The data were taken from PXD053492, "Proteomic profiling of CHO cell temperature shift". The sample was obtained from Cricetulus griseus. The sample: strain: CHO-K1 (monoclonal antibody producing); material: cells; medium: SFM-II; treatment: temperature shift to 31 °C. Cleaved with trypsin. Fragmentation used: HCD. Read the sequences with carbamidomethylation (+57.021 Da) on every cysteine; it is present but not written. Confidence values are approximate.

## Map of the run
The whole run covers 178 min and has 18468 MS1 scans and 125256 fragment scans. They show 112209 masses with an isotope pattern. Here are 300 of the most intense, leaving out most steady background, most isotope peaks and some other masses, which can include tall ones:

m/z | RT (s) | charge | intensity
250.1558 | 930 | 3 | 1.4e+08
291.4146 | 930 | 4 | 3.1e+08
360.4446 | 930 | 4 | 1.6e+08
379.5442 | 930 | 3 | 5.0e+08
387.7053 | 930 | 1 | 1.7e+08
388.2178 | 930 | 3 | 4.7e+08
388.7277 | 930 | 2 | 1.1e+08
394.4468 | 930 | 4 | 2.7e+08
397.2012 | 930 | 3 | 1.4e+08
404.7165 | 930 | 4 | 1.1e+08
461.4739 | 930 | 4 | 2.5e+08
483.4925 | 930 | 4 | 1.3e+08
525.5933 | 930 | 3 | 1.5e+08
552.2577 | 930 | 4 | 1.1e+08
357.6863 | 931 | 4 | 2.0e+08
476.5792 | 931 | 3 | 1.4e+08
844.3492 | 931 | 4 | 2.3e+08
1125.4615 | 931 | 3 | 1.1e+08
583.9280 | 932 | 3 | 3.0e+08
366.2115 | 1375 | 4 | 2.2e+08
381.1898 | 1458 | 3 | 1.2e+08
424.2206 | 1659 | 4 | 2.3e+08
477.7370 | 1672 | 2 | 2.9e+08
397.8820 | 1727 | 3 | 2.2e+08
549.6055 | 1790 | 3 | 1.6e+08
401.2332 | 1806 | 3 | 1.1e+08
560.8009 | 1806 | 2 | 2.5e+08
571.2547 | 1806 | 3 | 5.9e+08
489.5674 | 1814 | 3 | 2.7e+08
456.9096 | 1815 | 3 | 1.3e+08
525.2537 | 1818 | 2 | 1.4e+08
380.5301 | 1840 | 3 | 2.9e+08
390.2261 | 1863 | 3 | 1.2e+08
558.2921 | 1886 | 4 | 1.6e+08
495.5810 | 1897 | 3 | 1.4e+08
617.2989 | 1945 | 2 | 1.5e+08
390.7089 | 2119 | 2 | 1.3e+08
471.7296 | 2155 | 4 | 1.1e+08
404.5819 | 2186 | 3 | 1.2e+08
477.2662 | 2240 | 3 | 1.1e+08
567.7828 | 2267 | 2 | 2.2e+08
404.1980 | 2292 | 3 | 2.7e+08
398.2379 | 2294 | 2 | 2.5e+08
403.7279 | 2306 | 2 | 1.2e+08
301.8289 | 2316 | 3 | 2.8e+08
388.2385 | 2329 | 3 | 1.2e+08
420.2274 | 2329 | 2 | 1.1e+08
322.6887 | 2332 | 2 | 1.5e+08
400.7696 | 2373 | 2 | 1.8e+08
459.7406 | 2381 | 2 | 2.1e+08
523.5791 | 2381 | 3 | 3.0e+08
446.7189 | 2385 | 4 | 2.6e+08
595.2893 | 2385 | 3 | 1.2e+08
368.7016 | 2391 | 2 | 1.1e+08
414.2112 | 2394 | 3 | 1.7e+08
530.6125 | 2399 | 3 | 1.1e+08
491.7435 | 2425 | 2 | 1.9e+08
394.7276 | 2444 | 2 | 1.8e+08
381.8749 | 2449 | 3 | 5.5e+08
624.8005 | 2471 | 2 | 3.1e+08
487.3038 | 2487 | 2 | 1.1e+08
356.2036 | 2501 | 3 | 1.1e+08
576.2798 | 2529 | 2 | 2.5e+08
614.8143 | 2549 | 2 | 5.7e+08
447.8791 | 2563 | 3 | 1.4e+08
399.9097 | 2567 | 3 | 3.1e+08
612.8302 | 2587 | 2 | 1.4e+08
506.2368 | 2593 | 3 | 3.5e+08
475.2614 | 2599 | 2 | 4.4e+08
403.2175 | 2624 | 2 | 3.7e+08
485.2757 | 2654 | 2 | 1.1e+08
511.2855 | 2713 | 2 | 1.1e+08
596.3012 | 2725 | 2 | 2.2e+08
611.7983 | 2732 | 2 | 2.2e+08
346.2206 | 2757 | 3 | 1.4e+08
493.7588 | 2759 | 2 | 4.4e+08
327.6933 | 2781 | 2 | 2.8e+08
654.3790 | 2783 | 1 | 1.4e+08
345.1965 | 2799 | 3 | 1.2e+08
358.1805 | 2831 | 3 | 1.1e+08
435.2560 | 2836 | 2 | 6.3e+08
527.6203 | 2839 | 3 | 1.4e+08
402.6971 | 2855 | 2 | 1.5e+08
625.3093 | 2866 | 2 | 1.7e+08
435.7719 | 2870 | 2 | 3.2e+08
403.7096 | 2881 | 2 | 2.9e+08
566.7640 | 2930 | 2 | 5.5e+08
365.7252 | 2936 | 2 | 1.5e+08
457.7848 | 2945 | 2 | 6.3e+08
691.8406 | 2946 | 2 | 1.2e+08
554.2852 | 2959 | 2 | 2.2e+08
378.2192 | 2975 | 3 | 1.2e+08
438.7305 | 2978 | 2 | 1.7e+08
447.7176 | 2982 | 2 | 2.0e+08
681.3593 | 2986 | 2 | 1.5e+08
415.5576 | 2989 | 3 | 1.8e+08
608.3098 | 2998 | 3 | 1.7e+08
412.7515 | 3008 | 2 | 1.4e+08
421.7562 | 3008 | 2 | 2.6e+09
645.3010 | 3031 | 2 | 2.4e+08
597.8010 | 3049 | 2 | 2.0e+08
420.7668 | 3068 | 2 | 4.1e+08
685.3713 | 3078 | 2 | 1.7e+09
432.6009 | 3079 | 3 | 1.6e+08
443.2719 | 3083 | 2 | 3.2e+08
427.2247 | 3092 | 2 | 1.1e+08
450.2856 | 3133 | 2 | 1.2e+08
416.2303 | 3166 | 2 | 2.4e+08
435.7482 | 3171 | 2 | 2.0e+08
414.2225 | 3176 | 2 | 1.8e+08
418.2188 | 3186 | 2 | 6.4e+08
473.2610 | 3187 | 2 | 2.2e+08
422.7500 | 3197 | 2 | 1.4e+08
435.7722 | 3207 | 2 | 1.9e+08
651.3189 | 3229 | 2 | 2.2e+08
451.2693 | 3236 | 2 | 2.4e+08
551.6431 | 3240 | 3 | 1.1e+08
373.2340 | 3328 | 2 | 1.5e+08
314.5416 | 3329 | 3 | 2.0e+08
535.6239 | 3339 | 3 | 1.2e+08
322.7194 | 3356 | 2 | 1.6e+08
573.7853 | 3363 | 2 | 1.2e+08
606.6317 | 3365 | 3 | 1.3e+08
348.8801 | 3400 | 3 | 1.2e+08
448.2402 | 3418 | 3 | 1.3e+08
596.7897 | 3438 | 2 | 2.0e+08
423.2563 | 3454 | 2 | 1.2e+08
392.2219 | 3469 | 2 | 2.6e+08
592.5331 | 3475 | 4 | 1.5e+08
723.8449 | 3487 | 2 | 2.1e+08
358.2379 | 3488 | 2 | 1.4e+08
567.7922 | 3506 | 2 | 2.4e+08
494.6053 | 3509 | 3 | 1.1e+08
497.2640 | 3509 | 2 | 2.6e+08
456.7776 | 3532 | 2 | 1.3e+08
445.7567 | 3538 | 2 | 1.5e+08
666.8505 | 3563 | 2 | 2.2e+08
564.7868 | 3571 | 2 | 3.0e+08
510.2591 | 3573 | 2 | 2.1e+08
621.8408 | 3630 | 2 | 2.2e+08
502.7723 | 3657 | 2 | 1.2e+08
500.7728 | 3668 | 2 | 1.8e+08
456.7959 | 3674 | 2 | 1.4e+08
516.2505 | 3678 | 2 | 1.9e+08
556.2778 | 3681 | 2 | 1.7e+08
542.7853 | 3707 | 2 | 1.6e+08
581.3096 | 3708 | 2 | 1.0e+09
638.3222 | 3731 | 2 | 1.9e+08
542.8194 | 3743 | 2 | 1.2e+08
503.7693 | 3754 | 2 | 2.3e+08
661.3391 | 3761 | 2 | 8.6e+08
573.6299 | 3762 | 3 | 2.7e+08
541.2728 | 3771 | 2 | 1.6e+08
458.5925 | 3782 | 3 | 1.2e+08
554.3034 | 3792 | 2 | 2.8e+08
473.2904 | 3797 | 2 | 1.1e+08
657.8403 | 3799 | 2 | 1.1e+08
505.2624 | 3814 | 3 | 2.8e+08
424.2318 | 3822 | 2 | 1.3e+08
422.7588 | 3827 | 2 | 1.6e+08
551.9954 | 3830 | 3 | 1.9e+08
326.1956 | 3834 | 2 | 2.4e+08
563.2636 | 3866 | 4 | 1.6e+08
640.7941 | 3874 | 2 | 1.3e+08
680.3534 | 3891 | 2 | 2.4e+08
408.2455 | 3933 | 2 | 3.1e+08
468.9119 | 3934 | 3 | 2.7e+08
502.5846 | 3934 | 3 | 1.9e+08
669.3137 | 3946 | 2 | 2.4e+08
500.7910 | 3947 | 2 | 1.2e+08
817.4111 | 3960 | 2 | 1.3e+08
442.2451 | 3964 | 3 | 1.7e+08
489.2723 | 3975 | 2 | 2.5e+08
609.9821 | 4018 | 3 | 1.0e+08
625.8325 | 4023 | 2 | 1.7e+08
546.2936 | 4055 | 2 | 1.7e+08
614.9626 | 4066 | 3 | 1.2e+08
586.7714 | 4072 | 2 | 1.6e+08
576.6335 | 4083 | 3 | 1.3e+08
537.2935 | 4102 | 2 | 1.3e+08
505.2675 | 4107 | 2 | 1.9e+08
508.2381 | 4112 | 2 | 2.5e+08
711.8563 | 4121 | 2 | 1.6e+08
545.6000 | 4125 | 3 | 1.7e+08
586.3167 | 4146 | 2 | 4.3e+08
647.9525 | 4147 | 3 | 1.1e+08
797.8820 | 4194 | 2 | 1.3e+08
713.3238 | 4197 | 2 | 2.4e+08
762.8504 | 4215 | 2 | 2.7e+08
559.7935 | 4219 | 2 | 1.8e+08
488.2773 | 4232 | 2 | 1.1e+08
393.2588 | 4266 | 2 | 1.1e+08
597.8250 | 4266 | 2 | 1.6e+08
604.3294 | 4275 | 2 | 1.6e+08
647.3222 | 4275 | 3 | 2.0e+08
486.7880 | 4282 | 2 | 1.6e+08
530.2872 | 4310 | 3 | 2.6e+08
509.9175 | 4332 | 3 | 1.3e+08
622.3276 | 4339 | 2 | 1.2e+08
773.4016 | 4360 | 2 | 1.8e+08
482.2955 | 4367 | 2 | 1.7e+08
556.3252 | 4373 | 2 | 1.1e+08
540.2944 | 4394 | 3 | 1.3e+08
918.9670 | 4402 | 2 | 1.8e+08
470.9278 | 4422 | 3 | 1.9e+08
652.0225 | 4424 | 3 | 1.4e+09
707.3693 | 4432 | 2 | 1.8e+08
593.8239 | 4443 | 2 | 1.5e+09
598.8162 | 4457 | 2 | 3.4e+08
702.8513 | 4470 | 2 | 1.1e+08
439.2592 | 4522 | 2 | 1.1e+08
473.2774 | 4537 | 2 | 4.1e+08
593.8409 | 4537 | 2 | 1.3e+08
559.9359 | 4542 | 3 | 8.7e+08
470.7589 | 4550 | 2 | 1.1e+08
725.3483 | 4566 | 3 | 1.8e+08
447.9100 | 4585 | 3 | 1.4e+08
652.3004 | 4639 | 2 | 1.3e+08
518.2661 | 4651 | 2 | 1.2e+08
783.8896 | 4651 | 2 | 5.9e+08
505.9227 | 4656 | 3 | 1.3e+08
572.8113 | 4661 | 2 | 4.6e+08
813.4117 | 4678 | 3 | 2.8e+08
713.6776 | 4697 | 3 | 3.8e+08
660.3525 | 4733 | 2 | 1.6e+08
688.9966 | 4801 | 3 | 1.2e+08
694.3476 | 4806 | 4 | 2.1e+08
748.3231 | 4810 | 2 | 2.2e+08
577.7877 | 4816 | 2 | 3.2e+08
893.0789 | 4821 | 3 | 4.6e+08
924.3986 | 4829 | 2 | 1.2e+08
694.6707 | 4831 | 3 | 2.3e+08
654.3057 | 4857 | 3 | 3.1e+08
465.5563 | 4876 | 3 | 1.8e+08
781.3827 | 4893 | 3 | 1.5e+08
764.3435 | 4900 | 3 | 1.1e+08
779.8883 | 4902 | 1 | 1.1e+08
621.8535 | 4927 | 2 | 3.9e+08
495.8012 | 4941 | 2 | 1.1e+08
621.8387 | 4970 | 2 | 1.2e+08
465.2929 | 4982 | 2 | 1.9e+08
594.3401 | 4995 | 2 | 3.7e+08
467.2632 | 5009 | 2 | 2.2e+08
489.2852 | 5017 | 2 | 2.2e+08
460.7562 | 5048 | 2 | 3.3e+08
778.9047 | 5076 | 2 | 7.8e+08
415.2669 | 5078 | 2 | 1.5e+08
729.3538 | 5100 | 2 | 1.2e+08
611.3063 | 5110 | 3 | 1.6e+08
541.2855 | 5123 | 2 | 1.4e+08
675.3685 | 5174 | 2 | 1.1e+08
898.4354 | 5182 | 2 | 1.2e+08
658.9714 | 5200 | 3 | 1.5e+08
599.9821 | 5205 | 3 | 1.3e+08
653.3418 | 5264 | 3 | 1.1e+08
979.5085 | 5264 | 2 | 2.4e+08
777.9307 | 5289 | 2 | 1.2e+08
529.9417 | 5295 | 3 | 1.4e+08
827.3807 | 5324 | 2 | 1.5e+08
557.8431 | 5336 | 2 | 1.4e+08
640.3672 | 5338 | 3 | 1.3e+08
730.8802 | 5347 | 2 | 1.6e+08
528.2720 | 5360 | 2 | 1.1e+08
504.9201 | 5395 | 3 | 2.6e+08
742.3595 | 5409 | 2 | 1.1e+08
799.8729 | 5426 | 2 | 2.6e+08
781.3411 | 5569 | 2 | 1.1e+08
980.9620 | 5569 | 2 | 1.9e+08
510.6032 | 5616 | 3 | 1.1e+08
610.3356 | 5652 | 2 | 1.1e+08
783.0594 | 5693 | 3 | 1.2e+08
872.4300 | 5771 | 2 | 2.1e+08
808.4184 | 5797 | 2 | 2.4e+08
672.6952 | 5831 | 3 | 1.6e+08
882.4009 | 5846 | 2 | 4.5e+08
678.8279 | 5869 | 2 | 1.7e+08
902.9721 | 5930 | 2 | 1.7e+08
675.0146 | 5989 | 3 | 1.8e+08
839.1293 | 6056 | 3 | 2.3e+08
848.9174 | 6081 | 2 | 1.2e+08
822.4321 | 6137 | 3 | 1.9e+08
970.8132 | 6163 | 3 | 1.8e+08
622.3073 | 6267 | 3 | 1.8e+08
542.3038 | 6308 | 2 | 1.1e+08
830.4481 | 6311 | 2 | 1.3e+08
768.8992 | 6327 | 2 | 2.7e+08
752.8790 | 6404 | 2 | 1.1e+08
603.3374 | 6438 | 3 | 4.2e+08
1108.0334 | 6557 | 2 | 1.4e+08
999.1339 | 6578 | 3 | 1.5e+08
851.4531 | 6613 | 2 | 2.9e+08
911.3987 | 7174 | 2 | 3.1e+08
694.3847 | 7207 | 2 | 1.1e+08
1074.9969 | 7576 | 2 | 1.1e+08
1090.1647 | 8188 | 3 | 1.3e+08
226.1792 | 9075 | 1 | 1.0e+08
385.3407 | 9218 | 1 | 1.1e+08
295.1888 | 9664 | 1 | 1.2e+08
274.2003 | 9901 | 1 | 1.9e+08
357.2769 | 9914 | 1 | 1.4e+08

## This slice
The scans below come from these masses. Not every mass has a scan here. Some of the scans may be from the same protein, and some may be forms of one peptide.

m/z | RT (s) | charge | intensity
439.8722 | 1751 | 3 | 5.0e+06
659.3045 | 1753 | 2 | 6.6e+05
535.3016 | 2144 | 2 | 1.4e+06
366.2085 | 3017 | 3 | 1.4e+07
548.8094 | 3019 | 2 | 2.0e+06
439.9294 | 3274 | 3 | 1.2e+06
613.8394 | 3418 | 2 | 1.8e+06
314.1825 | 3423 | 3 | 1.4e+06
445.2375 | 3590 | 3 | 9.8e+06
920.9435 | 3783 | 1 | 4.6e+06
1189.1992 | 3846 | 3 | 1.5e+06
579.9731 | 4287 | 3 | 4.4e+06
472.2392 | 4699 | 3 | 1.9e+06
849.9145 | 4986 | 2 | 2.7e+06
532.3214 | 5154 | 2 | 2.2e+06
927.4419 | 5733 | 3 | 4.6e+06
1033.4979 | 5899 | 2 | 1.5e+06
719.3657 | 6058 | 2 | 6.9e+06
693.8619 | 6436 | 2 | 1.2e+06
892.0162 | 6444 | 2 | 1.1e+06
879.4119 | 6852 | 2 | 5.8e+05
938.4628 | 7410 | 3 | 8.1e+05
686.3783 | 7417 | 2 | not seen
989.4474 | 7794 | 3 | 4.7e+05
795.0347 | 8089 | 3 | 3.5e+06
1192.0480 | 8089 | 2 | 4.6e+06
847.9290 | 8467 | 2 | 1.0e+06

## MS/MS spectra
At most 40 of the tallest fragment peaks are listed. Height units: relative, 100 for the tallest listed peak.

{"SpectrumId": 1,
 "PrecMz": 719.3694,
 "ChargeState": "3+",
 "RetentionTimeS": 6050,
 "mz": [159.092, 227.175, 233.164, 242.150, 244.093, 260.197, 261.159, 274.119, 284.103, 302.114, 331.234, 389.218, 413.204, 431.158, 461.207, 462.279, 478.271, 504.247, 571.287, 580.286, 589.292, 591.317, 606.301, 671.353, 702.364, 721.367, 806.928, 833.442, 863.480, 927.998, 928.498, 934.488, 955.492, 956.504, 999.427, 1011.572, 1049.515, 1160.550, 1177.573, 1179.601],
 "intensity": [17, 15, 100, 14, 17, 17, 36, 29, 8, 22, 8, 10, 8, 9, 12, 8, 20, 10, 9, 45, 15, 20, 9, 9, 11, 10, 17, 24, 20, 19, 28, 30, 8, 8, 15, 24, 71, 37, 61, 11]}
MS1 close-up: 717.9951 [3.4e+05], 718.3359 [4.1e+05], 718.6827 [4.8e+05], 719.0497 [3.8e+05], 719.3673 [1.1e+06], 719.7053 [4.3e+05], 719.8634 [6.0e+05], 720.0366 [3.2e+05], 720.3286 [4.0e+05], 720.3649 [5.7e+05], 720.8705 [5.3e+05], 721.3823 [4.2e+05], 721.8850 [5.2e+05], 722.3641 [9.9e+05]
Proposed sequence: no peptide assigned

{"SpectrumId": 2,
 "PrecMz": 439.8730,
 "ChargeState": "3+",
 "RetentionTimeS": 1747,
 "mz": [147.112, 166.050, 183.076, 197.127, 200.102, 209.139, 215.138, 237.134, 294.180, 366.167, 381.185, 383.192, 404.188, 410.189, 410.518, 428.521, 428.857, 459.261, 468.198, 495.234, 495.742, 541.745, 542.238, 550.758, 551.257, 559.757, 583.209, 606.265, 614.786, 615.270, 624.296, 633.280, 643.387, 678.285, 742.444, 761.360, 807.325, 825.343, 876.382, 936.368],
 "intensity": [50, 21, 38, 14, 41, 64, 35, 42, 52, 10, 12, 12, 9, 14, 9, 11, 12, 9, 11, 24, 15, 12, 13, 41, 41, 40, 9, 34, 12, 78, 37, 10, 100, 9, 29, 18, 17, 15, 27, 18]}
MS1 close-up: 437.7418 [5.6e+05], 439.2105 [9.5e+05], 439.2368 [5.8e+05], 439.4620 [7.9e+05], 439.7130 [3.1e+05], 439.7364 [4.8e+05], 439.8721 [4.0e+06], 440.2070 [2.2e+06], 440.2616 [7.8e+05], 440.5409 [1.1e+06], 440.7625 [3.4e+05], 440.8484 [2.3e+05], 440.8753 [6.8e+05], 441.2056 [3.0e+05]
Proposed sequence: AQEIDHSNEFK, probability 0.99
Fragment ions:
y1 147.112
b2-NH3 183.076
b2 200.102
y2 294.180
y6++ 381.185
y8++ 495.234
y9-H2O++ 550.758
y9-H2O++ isotope 551.257
y9++ 559.757
y10-H2O++ 614.786
y10-NH3++ 615.270
y5 624.296
y6 761.360
y7 876.382

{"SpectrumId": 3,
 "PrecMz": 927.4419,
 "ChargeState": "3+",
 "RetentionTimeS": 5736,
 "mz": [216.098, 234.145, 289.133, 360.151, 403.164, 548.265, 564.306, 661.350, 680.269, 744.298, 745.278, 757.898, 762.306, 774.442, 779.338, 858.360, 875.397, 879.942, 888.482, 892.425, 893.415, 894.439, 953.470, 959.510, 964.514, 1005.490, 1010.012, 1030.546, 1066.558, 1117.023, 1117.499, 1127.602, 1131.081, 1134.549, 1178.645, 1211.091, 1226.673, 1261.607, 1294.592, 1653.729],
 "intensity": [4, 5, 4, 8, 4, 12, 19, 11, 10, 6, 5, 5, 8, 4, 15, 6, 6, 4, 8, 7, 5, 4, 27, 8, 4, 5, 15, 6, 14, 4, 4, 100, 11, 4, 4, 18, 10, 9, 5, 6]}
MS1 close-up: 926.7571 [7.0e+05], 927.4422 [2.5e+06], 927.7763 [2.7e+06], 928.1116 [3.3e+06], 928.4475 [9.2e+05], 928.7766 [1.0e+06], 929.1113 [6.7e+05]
Proposed sequence: GSNTCELIFEDCKVPAANILGQESK, probability 0.99
Fragment ions:
internal-NT 216.098
y2 234.145
internal-CK 289.133
b4 360.151
internal-CEL 403.164
y5 548.265
y11++ 564.306
y6 661.350
b7-H2O 744.298
b7-NH3 745.278
y14++ 757.898
b7 762.306
y7 774.442
b8-NH3 858.360
b8 875.397
y16++ 879.942
y8 888.482
y17++ 953.470
y9 959.510
y18++ 1010.012
y10 1030.546
y19++ 1066.558
b20++ 1117.023
y11 1127.602
y20++ 1131.081
y21++ 1211.091
y12 1226.673
y22++ 1261.607
b14 1653.729

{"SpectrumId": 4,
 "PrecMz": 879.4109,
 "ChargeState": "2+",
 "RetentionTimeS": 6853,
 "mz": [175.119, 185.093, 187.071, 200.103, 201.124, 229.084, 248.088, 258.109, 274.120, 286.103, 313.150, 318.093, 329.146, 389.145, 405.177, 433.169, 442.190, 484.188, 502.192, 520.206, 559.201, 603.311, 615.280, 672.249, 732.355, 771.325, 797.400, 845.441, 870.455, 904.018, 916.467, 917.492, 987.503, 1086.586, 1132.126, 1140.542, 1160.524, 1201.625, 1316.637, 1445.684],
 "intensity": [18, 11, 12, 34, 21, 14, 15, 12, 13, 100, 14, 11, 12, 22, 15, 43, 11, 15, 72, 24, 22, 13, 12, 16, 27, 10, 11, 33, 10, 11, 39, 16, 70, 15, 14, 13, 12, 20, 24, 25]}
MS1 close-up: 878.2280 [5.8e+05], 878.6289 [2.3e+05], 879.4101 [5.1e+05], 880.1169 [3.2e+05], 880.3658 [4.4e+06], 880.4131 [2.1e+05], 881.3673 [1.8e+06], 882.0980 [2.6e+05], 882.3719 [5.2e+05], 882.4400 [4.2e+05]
Proposed sequence: (ac)-AAQEDDVAALEDEIAR, probability 0.99
Fragment ions:
y1 175.119
b2 185.093
b3 313.150
internal-AQE 329.146
b4 442.190
y5 603.311
b6 672.249
y6 732.355
b7 771.325
y7 845.441
y8 916.467
y9 987.503
y10 1086.586
y11 1201.625
y12 1316.637
y13 1445.684

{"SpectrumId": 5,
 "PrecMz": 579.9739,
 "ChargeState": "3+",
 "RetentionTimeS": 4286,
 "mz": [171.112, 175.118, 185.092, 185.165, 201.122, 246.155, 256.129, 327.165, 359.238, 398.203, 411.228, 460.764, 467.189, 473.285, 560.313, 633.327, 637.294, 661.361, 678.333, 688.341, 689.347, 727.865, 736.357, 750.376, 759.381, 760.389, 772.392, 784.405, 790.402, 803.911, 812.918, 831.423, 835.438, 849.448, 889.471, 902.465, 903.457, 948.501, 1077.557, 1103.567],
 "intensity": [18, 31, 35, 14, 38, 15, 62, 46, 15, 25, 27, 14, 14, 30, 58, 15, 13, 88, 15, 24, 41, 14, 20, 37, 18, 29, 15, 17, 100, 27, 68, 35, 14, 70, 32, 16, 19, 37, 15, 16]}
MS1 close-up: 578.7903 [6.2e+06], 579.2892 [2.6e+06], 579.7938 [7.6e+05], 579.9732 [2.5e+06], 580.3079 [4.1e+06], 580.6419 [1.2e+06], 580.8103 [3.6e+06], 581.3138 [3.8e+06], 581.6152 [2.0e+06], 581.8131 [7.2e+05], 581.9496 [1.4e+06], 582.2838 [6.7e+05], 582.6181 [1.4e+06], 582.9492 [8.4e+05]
Proposed sequence: LGLVDHDVVETSNLAR, probability 0.99
Fragment ions:
b2 171.112
y1 175.118
y2 246.155
y3 359.238
internal-VDHD 467.189
y4 473.285
y5 560.313
b12++ 633.327
y6 661.361
y12++ 678.333
y13++ 727.865
b7 750.376
y7-H2O 772.392
y14++ 784.405
y7 790.402
y15-H2O++ 803.911
y15++ 812.918
b8 849.448
y8 889.471
b10 1077.557
y10 1103.567

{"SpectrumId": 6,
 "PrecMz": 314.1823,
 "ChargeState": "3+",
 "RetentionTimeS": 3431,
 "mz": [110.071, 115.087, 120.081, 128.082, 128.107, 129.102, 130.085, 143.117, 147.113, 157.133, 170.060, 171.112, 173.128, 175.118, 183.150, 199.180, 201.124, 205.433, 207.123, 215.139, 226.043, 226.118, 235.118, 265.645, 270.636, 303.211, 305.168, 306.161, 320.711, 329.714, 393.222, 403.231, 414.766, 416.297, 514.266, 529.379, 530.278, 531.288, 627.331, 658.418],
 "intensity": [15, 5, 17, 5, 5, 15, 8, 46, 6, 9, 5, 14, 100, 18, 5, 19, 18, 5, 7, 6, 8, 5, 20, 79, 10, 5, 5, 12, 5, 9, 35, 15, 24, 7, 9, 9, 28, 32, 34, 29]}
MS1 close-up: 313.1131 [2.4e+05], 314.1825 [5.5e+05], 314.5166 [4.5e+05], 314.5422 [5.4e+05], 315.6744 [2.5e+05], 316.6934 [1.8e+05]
Proposed sequence: SLIPHFAR, probability 0.98
Fragment ions:
imm(H) 110.071
imm(F) 120.081
a2 173.128
y1 175.118
b2 201.124
internal-PH-CO 207.123
internal-PH 235.118
y4++ 265.645
y3 393.222
y4 530.278
y5 627.331

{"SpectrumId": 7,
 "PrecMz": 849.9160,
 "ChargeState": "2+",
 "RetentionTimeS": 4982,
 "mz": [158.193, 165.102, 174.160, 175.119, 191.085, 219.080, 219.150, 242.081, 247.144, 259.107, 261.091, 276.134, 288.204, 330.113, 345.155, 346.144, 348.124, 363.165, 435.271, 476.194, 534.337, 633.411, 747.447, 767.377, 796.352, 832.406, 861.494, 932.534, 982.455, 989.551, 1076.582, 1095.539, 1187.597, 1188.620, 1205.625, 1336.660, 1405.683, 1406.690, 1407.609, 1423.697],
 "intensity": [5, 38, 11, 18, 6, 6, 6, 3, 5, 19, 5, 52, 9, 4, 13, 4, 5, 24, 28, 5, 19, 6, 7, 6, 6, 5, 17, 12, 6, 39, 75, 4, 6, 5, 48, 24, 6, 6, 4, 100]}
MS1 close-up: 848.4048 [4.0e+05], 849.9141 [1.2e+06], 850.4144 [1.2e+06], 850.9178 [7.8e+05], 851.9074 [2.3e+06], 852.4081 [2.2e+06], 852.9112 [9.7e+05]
Proposed sequence: FQSMESGANNVVFIR, probability 0.99
Fragment ions:
y1 175.119
internal-SM-CO 191.085
internal-SM 219.080
internal-VF-CO 219.150
internal-VF 247.144
b2-NH3 259.107
internal-ME 261.091
b2 276.134
y2 288.204
internal-SME-H2O 330.113
b3-H2O 345.155
internal-SME 348.124
b3 363.165
y3 435.271
b4-H2O 476.194
y4 534.337
y5 633.411
y6 747.447
y14-H2O++ 767.377
y7 861.494
y8 932.534
y9 989.551
y10 1076.582
y11 1205.625
y12 1336.660
y13-H2O 1405.683
y13-H2O isotope 1406.690
y13 1423.697

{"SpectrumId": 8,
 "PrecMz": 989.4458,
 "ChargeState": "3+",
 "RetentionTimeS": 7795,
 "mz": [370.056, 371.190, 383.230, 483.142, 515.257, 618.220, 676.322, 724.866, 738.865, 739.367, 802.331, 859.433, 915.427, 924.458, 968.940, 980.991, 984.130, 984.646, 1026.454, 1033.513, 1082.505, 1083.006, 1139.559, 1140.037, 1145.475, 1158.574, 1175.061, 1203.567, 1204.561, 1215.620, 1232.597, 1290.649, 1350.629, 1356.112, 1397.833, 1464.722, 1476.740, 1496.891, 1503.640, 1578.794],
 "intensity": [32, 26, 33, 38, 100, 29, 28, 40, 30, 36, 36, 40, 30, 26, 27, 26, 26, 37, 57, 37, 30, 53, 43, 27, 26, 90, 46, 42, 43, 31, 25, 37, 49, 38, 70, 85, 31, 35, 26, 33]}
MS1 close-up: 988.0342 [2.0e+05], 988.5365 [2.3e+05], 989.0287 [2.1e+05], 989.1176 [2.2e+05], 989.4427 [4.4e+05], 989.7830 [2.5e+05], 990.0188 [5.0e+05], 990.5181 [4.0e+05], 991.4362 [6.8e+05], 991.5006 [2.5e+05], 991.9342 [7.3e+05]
Proposed sequence: PSASCDALLDDIEDIFSQ(deam)EESKPQDR, probability 0.25
Fragment ions:
y4 515.257
b6 618.220
y11++ 676.322
b8 802.331
y7 859.433
b9 915.427
y16++ 968.940
y17++ 1026.454
y18++ 1083.006
y19++ 1139.559
b11 1145.475
y20++ 1175.061
y10 1204.561
y23++ 1356.112
y12 1464.722

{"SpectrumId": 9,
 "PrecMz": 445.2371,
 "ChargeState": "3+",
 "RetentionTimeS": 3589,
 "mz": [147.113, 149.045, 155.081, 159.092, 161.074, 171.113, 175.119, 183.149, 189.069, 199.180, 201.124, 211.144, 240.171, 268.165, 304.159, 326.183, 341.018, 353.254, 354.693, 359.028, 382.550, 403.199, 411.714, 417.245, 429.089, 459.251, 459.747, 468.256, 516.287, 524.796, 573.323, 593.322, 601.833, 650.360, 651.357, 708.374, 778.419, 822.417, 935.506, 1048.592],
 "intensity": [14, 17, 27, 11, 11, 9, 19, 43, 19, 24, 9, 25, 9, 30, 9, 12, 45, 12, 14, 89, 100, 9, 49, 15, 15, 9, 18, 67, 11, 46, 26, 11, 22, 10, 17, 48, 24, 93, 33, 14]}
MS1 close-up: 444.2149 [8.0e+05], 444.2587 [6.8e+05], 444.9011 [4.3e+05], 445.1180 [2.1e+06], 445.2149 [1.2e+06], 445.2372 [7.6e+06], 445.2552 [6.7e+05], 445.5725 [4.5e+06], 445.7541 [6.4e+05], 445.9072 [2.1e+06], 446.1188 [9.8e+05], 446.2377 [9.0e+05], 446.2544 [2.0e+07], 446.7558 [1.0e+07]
Proposed sequence: MGPLINGPHLER, probability 0.99
Fragment ions:
internal-GP 155.081
a2 161.074
y1 175.119
internal-PL-CO 183.149
b2 189.069
internal-PL 211.144
internal-GPL 268.165
y2 304.159
y5++ 326.183
y6++ 354.693
y10+++ 382.550
y7-NH3++ 403.199
y7++ 411.714
y3 417.245
y8-H2O++ 459.251
y8-NH3++ 459.747
y8++ 468.256
y9-NH3++ 516.287
y9++ 524.796
y10++ 573.323
y11-NH3++ 593.322
y11++ 601.833
y5 651.357
y6 708.374
y7 822.417
y8 935.506
y9 1048.592

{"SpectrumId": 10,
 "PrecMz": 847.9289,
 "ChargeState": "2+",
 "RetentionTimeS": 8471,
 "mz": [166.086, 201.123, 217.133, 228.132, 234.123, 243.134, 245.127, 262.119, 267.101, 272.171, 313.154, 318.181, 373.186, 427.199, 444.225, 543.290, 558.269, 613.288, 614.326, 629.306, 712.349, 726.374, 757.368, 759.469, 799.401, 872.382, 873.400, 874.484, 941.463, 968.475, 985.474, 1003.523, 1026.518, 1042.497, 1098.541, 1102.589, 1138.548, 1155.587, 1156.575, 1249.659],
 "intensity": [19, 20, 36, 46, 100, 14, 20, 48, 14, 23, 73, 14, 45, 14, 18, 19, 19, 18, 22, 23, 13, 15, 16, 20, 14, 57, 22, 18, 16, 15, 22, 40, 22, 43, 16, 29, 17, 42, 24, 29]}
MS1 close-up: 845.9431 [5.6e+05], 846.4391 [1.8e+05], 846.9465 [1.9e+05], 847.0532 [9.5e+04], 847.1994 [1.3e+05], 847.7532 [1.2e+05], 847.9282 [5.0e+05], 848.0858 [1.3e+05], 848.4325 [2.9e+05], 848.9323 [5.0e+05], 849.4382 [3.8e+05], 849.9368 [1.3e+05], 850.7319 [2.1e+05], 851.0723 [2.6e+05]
Proposed sequence: GLPFQANAQDIINFF, probability 0.99
Fragment ions:
y1 166.086
y2 313.154
internal-PFQ 373.186
y3 427.199
internal-PFQA 444.225
b5 543.290
internal-PFQAN 558.269
b6 614.326
internal-PFQANA 629.306
b8 799.401
b10 1042.497
b11-NH3 1138.548
b11 1155.587

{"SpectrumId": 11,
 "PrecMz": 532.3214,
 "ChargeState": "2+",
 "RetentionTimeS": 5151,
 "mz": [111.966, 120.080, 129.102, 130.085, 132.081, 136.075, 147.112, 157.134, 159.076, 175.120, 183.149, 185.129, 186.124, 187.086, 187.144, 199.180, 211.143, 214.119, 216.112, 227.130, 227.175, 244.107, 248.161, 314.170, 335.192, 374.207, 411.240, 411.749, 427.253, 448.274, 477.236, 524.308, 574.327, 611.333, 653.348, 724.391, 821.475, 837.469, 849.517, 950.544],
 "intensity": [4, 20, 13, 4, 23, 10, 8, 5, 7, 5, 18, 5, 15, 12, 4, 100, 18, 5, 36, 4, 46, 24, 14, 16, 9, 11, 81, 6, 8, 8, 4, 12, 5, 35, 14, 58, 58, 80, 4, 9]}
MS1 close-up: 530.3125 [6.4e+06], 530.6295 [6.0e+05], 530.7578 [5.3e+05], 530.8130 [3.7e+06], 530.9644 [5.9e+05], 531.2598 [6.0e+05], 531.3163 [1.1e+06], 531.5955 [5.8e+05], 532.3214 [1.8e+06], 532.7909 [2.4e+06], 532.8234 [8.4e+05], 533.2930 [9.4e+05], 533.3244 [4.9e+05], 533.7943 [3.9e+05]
Proposed sequence: LLLAEIYTK, probability 0.99
Fragment ions:
y1-H2O 129.102
y1-NH3 130.085
imm(Y) 136.075
y1 147.112
internal-LA-CO 157.134
internal-LA 185.129
a2 199.180
b2 227.175
y2 248.161
internal-LAE 314.170
internal-LLAE 427.253
internal-AEIY 477.236
y4 524.308
y5 653.348
y6 724.391
y7 837.469
y8 950.544

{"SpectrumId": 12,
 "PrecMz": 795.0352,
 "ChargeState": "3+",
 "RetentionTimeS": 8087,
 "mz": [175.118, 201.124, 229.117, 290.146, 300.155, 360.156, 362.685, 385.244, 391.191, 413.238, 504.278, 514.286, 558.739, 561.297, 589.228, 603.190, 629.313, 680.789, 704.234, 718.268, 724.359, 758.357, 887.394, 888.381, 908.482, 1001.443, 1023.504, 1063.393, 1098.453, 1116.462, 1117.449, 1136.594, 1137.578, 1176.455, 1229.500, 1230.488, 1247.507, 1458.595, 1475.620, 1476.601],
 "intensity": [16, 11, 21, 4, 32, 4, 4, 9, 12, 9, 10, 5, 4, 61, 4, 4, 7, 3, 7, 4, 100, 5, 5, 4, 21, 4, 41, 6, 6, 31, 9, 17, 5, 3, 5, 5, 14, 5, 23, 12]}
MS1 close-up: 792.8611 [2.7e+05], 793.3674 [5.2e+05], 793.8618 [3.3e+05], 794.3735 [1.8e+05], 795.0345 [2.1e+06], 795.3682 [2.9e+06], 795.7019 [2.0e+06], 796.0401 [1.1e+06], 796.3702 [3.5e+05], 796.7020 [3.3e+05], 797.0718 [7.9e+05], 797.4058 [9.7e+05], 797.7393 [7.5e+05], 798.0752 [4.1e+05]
Proposed sequence: LDAITDEENDMLDLAYGLTDR, probability 0.99
Fragment ions:
y1 175.118
a2 201.124
b2 229.117
y2 290.146
b3 300.155
internal-DML 360.156
y6++ 362.685
a4 385.244
y3 391.191
b4 413.238
y4 504.278
b5 514.286
y5 561.297
b6 629.313
y6 724.359
b7 758.357
b8 887.394
y8 908.482
b9 1001.443
y9 1023.504
b10-H2O 1098.453
b10 1116.462
y10 1136.594
b11-H2O 1229.500
b11-NH3 1230.488
b11 1247.507
b13-NH3 1458.595
b13 1475.620

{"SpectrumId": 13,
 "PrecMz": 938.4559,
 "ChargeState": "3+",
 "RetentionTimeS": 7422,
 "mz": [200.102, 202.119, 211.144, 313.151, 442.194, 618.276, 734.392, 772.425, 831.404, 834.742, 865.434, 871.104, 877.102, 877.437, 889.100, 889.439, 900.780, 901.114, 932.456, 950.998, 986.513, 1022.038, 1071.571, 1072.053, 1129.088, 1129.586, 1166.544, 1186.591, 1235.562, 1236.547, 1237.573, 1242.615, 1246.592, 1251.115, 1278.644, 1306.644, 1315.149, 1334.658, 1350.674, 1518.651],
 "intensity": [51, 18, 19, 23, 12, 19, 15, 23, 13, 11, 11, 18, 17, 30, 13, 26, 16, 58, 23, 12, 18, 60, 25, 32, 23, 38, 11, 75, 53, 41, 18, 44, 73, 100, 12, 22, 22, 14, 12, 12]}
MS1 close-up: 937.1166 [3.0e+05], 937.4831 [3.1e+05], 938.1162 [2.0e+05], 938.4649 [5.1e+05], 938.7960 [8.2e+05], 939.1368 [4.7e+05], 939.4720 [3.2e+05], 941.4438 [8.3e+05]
Proposed sequence: (ac)-AAQEDDVAALEDEIARREEELASLK, probability 0.90
Fragment ions:
internal-AQ 200.102
b3 313.151
b4 442.194
y13++ 772.425
y23+++ 877.102
y23+++ isotope 877.437
y24+++ 900.780
prec-H2O+++ 932.456
y16++ 950.998
y17++ 986.513
y18++ 1022.038
y19++ 1071.571
y20++ 1129.088
y20++ isotope 1129.586
y21++ 1186.591
y22-NH3++ 1242.615
y22++ 1251.115
y23-NH3++ 1306.644
y23++ 1315.149
y24++ 1350.674

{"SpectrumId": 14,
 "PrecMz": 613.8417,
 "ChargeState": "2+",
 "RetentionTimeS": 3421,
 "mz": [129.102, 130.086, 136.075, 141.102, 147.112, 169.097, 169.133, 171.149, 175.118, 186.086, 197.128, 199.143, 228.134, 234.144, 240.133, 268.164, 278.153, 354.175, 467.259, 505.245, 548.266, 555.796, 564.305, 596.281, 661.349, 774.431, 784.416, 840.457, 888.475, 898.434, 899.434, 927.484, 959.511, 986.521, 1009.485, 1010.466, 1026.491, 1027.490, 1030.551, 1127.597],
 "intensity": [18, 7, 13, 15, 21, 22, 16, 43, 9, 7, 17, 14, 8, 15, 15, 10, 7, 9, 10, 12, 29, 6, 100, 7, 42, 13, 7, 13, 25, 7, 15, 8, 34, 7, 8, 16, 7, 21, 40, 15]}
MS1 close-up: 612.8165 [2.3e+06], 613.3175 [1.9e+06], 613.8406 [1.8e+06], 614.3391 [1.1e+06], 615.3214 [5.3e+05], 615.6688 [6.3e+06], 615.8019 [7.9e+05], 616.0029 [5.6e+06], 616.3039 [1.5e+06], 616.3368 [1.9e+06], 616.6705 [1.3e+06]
Relative to scan 3, the neutral mass is about 1553.64 Da lighter. The peaks in common include that scan's y5, y6, y7, y8, y9, y10, y11 and y11++.
Proposed sequence: VPAANILGQESK, probability 0.99
Fragment ions:
y1-H2O 129.102
y1-NH3 130.086
internal-PA-CO 141.102
y1 147.112
internal-PA 169.097
a2 169.133
internal-AN 186.086
b2 197.128
internal-NI 228.134
y2 234.144
internal-PAA 240.133
b3 268.164
internal-PAAN 354.175
internal-PAANI 467.259
y5 548.266
y11-NH3++ 555.796
y11++ 564.305
y6 661.349
y7 774.431
y8 888.475
y9 959.511
y10 1030.551
y11 1127.597

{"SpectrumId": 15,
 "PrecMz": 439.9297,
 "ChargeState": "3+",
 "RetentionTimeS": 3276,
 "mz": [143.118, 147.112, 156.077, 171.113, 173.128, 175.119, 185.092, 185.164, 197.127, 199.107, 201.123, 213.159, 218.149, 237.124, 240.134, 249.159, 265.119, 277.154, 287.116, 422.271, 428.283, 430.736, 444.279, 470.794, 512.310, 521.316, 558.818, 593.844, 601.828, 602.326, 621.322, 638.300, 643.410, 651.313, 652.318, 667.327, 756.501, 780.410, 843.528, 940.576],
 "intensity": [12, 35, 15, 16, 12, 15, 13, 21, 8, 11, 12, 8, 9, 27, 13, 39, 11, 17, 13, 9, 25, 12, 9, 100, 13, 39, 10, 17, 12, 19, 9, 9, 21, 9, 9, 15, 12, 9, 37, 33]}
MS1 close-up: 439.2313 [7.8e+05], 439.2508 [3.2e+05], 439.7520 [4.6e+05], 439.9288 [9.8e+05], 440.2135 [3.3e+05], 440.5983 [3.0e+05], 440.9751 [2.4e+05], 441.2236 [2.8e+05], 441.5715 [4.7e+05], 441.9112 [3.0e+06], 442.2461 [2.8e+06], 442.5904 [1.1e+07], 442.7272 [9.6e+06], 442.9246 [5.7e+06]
Proposed sequence: IYTPSISKPLAK, probability 0.99
Fragment ions:
y1 147.112
internal-TP-CO 171.113
internal-PS 185.092
internal-TP 199.107
y2-NH3 201.123
y2 218.149
internal-YT-CO 237.124
a2 249.159
internal-YT 265.119
b2 277.154
y8++ 422.271
y4 428.283
y9++ 470.794
y10-H2O++ 512.310
y10++ 521.316
y11-H2O++ 593.844
y6 643.410
y7 756.501
y8 843.528
y9 940.576

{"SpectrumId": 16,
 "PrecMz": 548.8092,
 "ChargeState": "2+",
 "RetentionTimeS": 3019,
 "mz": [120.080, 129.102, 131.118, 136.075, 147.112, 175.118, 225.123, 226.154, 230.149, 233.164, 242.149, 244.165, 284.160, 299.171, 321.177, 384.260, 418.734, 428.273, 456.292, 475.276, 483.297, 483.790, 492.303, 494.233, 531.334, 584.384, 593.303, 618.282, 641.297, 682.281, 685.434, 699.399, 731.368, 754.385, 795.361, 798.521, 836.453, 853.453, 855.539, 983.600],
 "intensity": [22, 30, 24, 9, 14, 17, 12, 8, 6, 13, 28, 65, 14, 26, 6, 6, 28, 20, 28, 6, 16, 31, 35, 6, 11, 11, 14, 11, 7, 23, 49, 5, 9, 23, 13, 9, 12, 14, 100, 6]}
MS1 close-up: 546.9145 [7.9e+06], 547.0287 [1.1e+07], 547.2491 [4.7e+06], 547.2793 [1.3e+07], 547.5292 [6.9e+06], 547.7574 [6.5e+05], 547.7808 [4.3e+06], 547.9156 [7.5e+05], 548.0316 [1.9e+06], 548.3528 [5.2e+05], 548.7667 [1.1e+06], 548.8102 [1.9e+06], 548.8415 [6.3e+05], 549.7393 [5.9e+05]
Proposed sequence: FLHENLVPK, probability 0.99
Fragment ions:
imm(F) 120.080
y1-H2O 129.102
y1 147.112
y2-H2O 226.154
a2 233.164
y2 244.165
y7++ 418.734
y8++ 475.276
internal-LHEN 494.233
b5 641.297
y6 699.399
b6 754.385
y7 836.453
b7 853.453

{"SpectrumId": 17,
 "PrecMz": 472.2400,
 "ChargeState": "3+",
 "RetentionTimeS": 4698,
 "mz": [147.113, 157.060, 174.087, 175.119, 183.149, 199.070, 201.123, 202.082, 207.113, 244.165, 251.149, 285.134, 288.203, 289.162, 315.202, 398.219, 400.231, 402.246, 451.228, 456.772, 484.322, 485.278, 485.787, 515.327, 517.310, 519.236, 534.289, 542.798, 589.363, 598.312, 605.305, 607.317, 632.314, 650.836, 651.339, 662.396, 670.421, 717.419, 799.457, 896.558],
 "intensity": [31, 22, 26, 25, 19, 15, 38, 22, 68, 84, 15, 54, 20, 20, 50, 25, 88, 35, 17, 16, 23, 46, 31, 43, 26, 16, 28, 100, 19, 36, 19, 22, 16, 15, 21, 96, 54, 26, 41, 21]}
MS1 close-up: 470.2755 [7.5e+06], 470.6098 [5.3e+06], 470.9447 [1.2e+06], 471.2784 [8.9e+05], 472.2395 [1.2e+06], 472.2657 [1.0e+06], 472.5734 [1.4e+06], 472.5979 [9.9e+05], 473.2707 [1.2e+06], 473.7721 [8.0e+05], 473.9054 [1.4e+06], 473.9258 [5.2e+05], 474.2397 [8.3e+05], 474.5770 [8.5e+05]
Proposed sequence: NSEN(deam)GIHFLLNR, probability 0.99
Fragment ions:
a2 174.087
y1 175.119
b2 202.082
internal-IH 251.149
internal-HF 285.134
y2 289.162
internal-IHF 398.219
y6++ 400.231
y3 402.246
y7++ 456.772
y8++ 485.278
y4 515.327
y9-NH3++ 534.289
y9++ 542.798
y10-H2O++ 598.312
y10++ 607.317
y11++ 650.836
y11++ isotope 651.339
y5 662.396
y6 799.457

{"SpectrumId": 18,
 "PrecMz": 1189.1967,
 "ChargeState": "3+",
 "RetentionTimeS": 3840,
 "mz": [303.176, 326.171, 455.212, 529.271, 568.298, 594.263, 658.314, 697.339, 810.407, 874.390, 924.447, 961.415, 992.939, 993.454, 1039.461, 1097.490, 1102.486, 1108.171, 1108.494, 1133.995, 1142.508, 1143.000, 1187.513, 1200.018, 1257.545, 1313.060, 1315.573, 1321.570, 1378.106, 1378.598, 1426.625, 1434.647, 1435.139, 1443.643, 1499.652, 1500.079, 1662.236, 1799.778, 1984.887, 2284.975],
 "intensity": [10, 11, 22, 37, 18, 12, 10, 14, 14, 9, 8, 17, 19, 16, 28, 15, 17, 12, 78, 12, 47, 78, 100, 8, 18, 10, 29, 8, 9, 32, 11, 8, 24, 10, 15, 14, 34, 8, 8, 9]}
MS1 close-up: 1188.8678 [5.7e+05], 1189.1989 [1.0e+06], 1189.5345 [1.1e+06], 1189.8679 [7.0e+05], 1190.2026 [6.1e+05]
Proposed sequence: LEPDLELNQN(deam)DPSDGKNNQQGAPESSEEPEQR, probability 0.85 or LEPDLELNQ(deam)NDPSDGKNNQQGAPESSEEPEQR, probability 0.05
Too few site-determining ions to place the modification firmly.
Fragment ions (top candidate):
y2 303.176
internal-PDL 326.171
b4 455.212
y4 529.271
b5 568.298
y10++ 594.263
y5 658.314
b6 697.339
y7 874.390
y8 961.415
y18++ 992.939
y30+++ 1108.494
y21-NH3++ 1133.995
y21++ 1142.508
y21++ isotope 1143.000
y10 1187.513
y22++ 1200.018
y23++ 1257.545
y24-NH3++ 1313.060
y12 1315.573
y24++ 1321.570
y25++ 1378.598
y13-NH3 1426.625
y26++ 1435.139
y13 1443.643
y27++ 1499.652
y30++ 1662.236
y16 1799.778
y18 1984.887

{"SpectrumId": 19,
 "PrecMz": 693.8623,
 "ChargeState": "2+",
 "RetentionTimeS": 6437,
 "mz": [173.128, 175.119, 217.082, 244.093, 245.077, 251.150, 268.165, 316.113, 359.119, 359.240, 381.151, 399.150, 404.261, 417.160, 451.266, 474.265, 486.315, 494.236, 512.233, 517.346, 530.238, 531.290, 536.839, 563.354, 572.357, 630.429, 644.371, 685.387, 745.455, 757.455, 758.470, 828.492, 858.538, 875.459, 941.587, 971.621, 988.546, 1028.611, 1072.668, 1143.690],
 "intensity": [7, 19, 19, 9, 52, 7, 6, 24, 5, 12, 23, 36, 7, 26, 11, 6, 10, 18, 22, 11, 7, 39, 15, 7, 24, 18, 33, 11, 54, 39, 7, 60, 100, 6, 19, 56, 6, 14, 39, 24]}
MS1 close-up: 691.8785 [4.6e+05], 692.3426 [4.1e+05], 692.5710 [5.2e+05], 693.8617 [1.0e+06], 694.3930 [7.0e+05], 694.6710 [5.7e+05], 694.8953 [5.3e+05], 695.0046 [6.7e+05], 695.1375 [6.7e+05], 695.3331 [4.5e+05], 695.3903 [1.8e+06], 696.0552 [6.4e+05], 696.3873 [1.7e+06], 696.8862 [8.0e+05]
Proposed sequence: GDADSLALLGDALR, probability 0.99
Fragment ions:
y1 175.119
b3 244.093
b4 359.119
y3 359.240
y4 474.265
y5 531.290
y6 644.371
y7 757.455
y8 828.492
y9 941.587
y10 1028.611

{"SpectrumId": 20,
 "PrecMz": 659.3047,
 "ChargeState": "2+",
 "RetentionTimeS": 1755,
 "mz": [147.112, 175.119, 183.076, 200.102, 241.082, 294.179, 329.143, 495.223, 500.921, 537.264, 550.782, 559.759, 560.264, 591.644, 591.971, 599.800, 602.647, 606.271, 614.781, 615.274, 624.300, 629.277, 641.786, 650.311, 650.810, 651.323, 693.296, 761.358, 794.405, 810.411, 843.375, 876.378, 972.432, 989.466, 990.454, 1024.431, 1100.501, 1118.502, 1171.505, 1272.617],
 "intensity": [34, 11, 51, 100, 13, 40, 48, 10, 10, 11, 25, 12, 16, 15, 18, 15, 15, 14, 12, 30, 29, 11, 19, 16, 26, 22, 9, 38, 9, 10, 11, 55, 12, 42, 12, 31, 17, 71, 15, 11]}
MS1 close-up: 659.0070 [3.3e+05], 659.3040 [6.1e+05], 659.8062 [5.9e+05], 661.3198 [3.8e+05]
Same neutral mass as scan 2, in a different charge state and at about the same time. Shared peaks include that scan's b2, y1, y2, y5, y6, y7 and y9++.
Proposed sequence: AQEIDHSNEFK, probability 0.99
Fragment ions:
y1 147.112
b2-NH3 183.076
b2 200.102
y2 294.179
b3 329.143
y4 537.264
y9++ 559.759
y9++ isotope 560.264
y10-H2O++ 614.781
y10-NH3++ 615.274
y5 624.300
prec-H2O++ 650.311
prec-H2O++ isotope 650.810
y6 761.358
y7 876.378
y8-NH3 972.432
y8 989.466
b9 1024.431
y9-H2O 1100.501
y9 1118.502
b10 1171.505

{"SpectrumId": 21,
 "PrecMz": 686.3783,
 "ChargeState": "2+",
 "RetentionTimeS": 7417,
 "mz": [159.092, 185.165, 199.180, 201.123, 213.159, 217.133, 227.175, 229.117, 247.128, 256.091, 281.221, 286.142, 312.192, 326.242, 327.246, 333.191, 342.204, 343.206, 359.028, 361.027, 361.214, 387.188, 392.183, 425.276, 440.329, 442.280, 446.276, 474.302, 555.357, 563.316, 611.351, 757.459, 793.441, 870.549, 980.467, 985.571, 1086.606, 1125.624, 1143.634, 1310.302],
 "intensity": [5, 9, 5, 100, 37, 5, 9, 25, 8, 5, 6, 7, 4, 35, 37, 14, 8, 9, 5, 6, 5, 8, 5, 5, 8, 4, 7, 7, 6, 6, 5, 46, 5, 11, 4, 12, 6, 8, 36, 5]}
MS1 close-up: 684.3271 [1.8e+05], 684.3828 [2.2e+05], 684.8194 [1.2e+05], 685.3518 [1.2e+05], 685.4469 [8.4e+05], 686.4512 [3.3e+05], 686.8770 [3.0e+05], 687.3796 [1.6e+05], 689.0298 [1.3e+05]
Proposed sequence: DIGTDLPTLLWK, probability 0.99
Fragment ions:
imm(W) 159.092
internal-LL-CO 199.180
a2 201.123
internal-LL 227.175
b2 229.117
b3 286.142
internal-LPT 312.192
y2 333.191
b4 387.188
internal-LPTL 425.276
y3 446.276
y10-H2O++ 563.316
internal-PTLLW 611.351
y6 757.459
y7 870.549
y8 985.571
y9 1086.606
y10-H2O 1125.624
y10 1143.634

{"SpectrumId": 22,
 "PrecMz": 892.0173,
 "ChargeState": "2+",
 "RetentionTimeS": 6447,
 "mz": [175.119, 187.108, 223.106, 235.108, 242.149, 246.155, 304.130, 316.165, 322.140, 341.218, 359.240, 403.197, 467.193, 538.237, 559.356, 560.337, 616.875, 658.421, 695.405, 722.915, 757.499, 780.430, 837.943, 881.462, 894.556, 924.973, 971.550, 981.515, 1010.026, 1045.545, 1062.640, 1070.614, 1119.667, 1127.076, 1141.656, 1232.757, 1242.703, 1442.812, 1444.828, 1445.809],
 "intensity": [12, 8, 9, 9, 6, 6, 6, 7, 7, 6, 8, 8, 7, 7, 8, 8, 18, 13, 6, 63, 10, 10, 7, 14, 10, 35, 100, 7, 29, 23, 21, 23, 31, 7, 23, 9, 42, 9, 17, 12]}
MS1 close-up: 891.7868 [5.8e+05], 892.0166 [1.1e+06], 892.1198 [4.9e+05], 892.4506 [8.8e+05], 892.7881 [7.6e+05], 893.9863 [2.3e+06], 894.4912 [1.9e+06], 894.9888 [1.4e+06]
Proposed sequence: VLQSLTAVPELGSLTVR, probability 0.90
Fragment ions:
y1 175.119
b3 341.218
b7-H2O 695.405
y9 971.550
y10 1070.614
y11 1141.656
y12 1242.703
y14 1442.812
Looks chimeric with: VSFSYAGLSSDDPDLGPAHVVTVIAR, 3+, precursor 891.78. Ions: b2 187.108, y2 246.155, y3 359.240, y5 559.356, y6 658.421, y8 894.556, y10 1062.640, y11 1119.667, y14 1444.828

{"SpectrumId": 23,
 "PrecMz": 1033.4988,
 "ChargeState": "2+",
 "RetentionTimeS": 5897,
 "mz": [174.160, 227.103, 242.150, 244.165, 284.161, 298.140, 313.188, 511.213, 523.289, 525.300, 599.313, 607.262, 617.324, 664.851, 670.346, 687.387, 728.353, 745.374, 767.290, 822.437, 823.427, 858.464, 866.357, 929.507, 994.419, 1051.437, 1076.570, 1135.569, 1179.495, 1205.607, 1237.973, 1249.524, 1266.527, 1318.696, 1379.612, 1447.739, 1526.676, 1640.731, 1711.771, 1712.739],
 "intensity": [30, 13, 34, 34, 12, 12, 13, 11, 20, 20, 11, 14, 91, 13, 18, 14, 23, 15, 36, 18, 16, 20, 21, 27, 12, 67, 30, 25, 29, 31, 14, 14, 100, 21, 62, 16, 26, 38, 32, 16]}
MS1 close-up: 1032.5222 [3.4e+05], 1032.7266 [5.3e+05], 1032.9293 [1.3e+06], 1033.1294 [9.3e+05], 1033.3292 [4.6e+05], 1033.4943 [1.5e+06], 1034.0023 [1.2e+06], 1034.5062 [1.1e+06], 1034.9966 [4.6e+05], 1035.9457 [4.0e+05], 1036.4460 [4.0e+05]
Proposed sequence: GALLANFLSQGQVCCNGTR, probability 0.99
Fragment ions:
b3 242.150
b6-NH3 523.289
y5 607.262
b7-NH3 670.346
b7 687.387
y6 767.290
y7 866.357
y8 994.419
y9 1051.437
y10 1179.495
y11 1266.527
y12 1379.612
y13 1526.676
y14 1640.731
y15 1711.771
Looks chimeric with: VTTMDAELEFAIQPNTTGK, 2+, precursor 1033.50. Ions: y6 617.324, y8 858.464, y9 929.507, y10 1076.570, y11 1205.607, y12 1318.696, y13 1447.739

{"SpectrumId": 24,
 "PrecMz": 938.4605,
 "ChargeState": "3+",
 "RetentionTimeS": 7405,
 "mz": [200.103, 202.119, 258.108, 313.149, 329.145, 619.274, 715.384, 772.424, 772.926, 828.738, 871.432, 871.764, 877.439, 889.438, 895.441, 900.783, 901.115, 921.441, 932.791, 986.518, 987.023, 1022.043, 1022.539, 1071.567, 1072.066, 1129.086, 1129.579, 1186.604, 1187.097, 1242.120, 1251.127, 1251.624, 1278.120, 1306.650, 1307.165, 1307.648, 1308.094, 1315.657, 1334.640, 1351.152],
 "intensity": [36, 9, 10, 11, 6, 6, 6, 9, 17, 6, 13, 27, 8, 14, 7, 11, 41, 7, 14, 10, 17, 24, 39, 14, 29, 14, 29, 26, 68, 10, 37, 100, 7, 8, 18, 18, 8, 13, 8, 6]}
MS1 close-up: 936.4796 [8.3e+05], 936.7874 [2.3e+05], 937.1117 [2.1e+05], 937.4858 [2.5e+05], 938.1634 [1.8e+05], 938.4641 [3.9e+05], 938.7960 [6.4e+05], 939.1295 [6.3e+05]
Same precursor as scan 13 and at about the same time. Recurring here: that scan's y13++, y17++, y18++, y19++, y20++, y21++, y22++ and y24+++.
Proposed sequence: (ac)-AAQEDDVAALEDEIARREEELASLK, probability 0.90
Fragment ions:
b3 313.149
internal-AQE 329.145
y13++ 772.424
y13++ isotope 772.926
y24+++ 900.783
prec-NH3+++ 932.791
y17++ 986.518
y17++ isotope 987.023
y18++ 1022.043
y18++ isotope 1022.539
y19++ 1071.567
y19++ isotope 1072.066
y20++ 1129.086
y20++ isotope 1129.579
y21++ 1186.604
y21++ isotope 1187.097
y22-H2O++ 1242.120
y22++ 1251.127
y22++ isotope 1251.624
y23-NH3++ 1306.650

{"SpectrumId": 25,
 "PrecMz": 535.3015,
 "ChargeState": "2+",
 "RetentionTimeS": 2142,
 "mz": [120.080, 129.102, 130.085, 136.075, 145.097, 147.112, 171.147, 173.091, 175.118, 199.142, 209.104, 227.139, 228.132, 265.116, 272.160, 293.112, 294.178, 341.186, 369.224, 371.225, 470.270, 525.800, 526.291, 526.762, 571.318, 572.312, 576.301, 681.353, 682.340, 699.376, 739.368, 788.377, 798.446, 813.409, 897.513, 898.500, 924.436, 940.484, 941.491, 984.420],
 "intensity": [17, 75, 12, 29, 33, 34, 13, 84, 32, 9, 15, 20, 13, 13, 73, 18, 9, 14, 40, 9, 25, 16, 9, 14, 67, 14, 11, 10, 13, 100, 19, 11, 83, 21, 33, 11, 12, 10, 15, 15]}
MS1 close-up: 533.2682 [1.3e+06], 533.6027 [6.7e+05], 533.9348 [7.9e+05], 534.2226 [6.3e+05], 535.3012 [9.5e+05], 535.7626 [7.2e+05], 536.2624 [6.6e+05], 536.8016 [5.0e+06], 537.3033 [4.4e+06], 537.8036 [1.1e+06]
Proposed sequence: TAVVQTTPPR, probability 0.99
Fragment ions:
a2 145.097
internal-VV-CO 171.147
b2 173.091
y1 175.118
internal-VV 199.142
internal-VQ 228.132
b3 272.160
y6-H2O++ 341.186
y3 369.224
b4 371.225
y4 470.270
prec-H2O++ 526.291
y5 571.318
y6 699.376
y8 897.513

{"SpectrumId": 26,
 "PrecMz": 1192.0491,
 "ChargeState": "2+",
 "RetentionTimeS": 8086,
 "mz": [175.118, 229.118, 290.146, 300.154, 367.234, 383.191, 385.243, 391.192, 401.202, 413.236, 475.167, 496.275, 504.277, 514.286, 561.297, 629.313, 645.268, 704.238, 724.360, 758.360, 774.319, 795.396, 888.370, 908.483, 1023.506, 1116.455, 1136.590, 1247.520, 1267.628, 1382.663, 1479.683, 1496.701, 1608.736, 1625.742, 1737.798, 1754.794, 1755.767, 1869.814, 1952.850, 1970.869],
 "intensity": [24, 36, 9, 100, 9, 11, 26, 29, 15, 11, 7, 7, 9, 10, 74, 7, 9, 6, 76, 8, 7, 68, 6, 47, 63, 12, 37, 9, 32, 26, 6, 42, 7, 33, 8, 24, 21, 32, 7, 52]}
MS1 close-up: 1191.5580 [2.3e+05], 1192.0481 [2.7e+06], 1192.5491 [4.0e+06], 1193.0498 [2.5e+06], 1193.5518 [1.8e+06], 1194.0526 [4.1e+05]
The same neutral mass as scan 12, in a different charge state and at about the same time. Recurring here: that scan's y2, y3, y4, y5, y6, y8, y9 and y10.
Proposed sequence: LDAITDEENDMLDLAYGLTDR, probability 0.99
Fragment ions:
y1 175.118
b2 229.118
y2 290.146
b3 300.154
a4 385.243
y3 391.192
internal-DAIT 401.202
b4 413.236
internal-TDEE 475.167
b5-H2O 496.275
y4 504.277
b5 514.286
y5 561.297
b6 629.313
y6 724.360
b7 758.360
y7 795.396
y8 908.483
y9 1023.506
b10 1116.455
y10 1136.590
b11 1247.520
y11 1267.628
y12 1382.663
y13-NH3 1479.683
y13 1496.701
y14 1625.742
y15 1754.794
y16 1869.814
y17-H2O 1952.850
y17 1970.869

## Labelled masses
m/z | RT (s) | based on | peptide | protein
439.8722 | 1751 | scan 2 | AQEIDHSNEFK | Ivd
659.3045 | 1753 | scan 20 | AQEIDHSNEFK | Ivd
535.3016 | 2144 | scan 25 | TAVVQTTPPR | Tmem209
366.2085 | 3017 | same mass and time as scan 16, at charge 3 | FLHENLVPK | Ivd
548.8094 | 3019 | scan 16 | FLHENLVPK | Ivd
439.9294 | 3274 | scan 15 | IYTPSISKPLAK | Cdkal1
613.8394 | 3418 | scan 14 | VPAANILGQESK | Ivd
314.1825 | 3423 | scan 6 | SLIPHFAR | B3gnt2
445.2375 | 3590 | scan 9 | MGPLINGPHLER | Aldh9a1
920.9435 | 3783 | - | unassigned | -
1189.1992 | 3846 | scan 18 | LEPDLELNQN(deam)DPSDGKNNQQGAPESSEEPEQR (site uncertain) | THUMP domain-containing protein 1 (A0A061IDD6)
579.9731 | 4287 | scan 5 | LGLVDHDVVETSNLAR | MOCS3
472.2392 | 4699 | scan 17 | NSEN(deam)GIHFLLNR | Grsf1
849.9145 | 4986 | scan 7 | FQSMESGANNVVFIR | THUMP domain-containing protein 1 (A0A061IDD6)
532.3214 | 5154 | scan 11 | LLLAEIYTK | Aldh9a1
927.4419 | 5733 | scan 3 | GSNTCELIFEDCKVPAANILGQESK | Ivd
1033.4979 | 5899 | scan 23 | GALLANFLSQGQVCCNGTR | Aldh9a1
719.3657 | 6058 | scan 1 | unassigned | -
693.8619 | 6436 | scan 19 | GDADSLALLGDALR | MOCS3
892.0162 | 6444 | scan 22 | VLQSLTAVPELGSLTVR | MOCS3
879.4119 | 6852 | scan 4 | (ac)-AAQEDDVAALEDEIAR | MOCS3
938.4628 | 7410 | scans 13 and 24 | (ac)-AAQEDDVAALEDEIARREEELASLK | MOCS3
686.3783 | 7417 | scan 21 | DIGTDLPTLLWK | Cdkal1
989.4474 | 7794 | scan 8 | PSASCDALLDDIEDIFSQ(deam)EESKPQDR (only a guess) | Cdkal1, if the peptide is right
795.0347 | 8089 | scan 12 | LDAITDEENDMLDLAYGLTDR | Fdx1
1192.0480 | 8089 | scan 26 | LDAITDEENDMLDLAYGLTDR | Fdx1
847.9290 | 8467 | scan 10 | GLPFQANAQDIINFF | Grsf1

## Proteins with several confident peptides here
- Scans 2, 3, 14, 16 and 20: 4 peptides of Isovaleryl-CoA dehydrogenase, mitochondrial (Ivd, G3ICJ8). These scans cover residues 55-74 and 246-270 of its 422 residues.
- Scans 4, 5, 13, 19, 22 and 24: 5 peptides of Adenylyltransferase and sulfurtransferase MOCS3 (MOCS3, A0A8C2LH35). These scans cover residues 2-26, 110-125, 382-395 and 425-441 of its 461 residues.
- Scans 7 and 18: 2 peptides of THUMP domain-containing protein 1 (H671_3g9171, A0A061IDD6). These scans cover residues 117-131 and 294-325 of its 430 residues.
- Scans 9, 11 and 23: 3 peptides of 4-trimethylaminobutyraldehyde dehydrogenase (Aldh9a1, A0A8C2N043). These scans cover residues 214-222, 299-317 and 351-362 of its 521 residues.
- Scans 10 and 17: 2 peptides of G-rich sequence factor 1 (Grsf1, A0A8C2MPR8). These scans cover residues 188-199 and 418-432 of its 491 residues.
- Scans 15 and 21: 2 peptides of tRNA-t(6)A37 methylthiotransferase (Cdkal1, A0A8C2LWA2). These scans cover residues 265-276 and 496-507 of its 581 residues. Scan 8 may belong here too.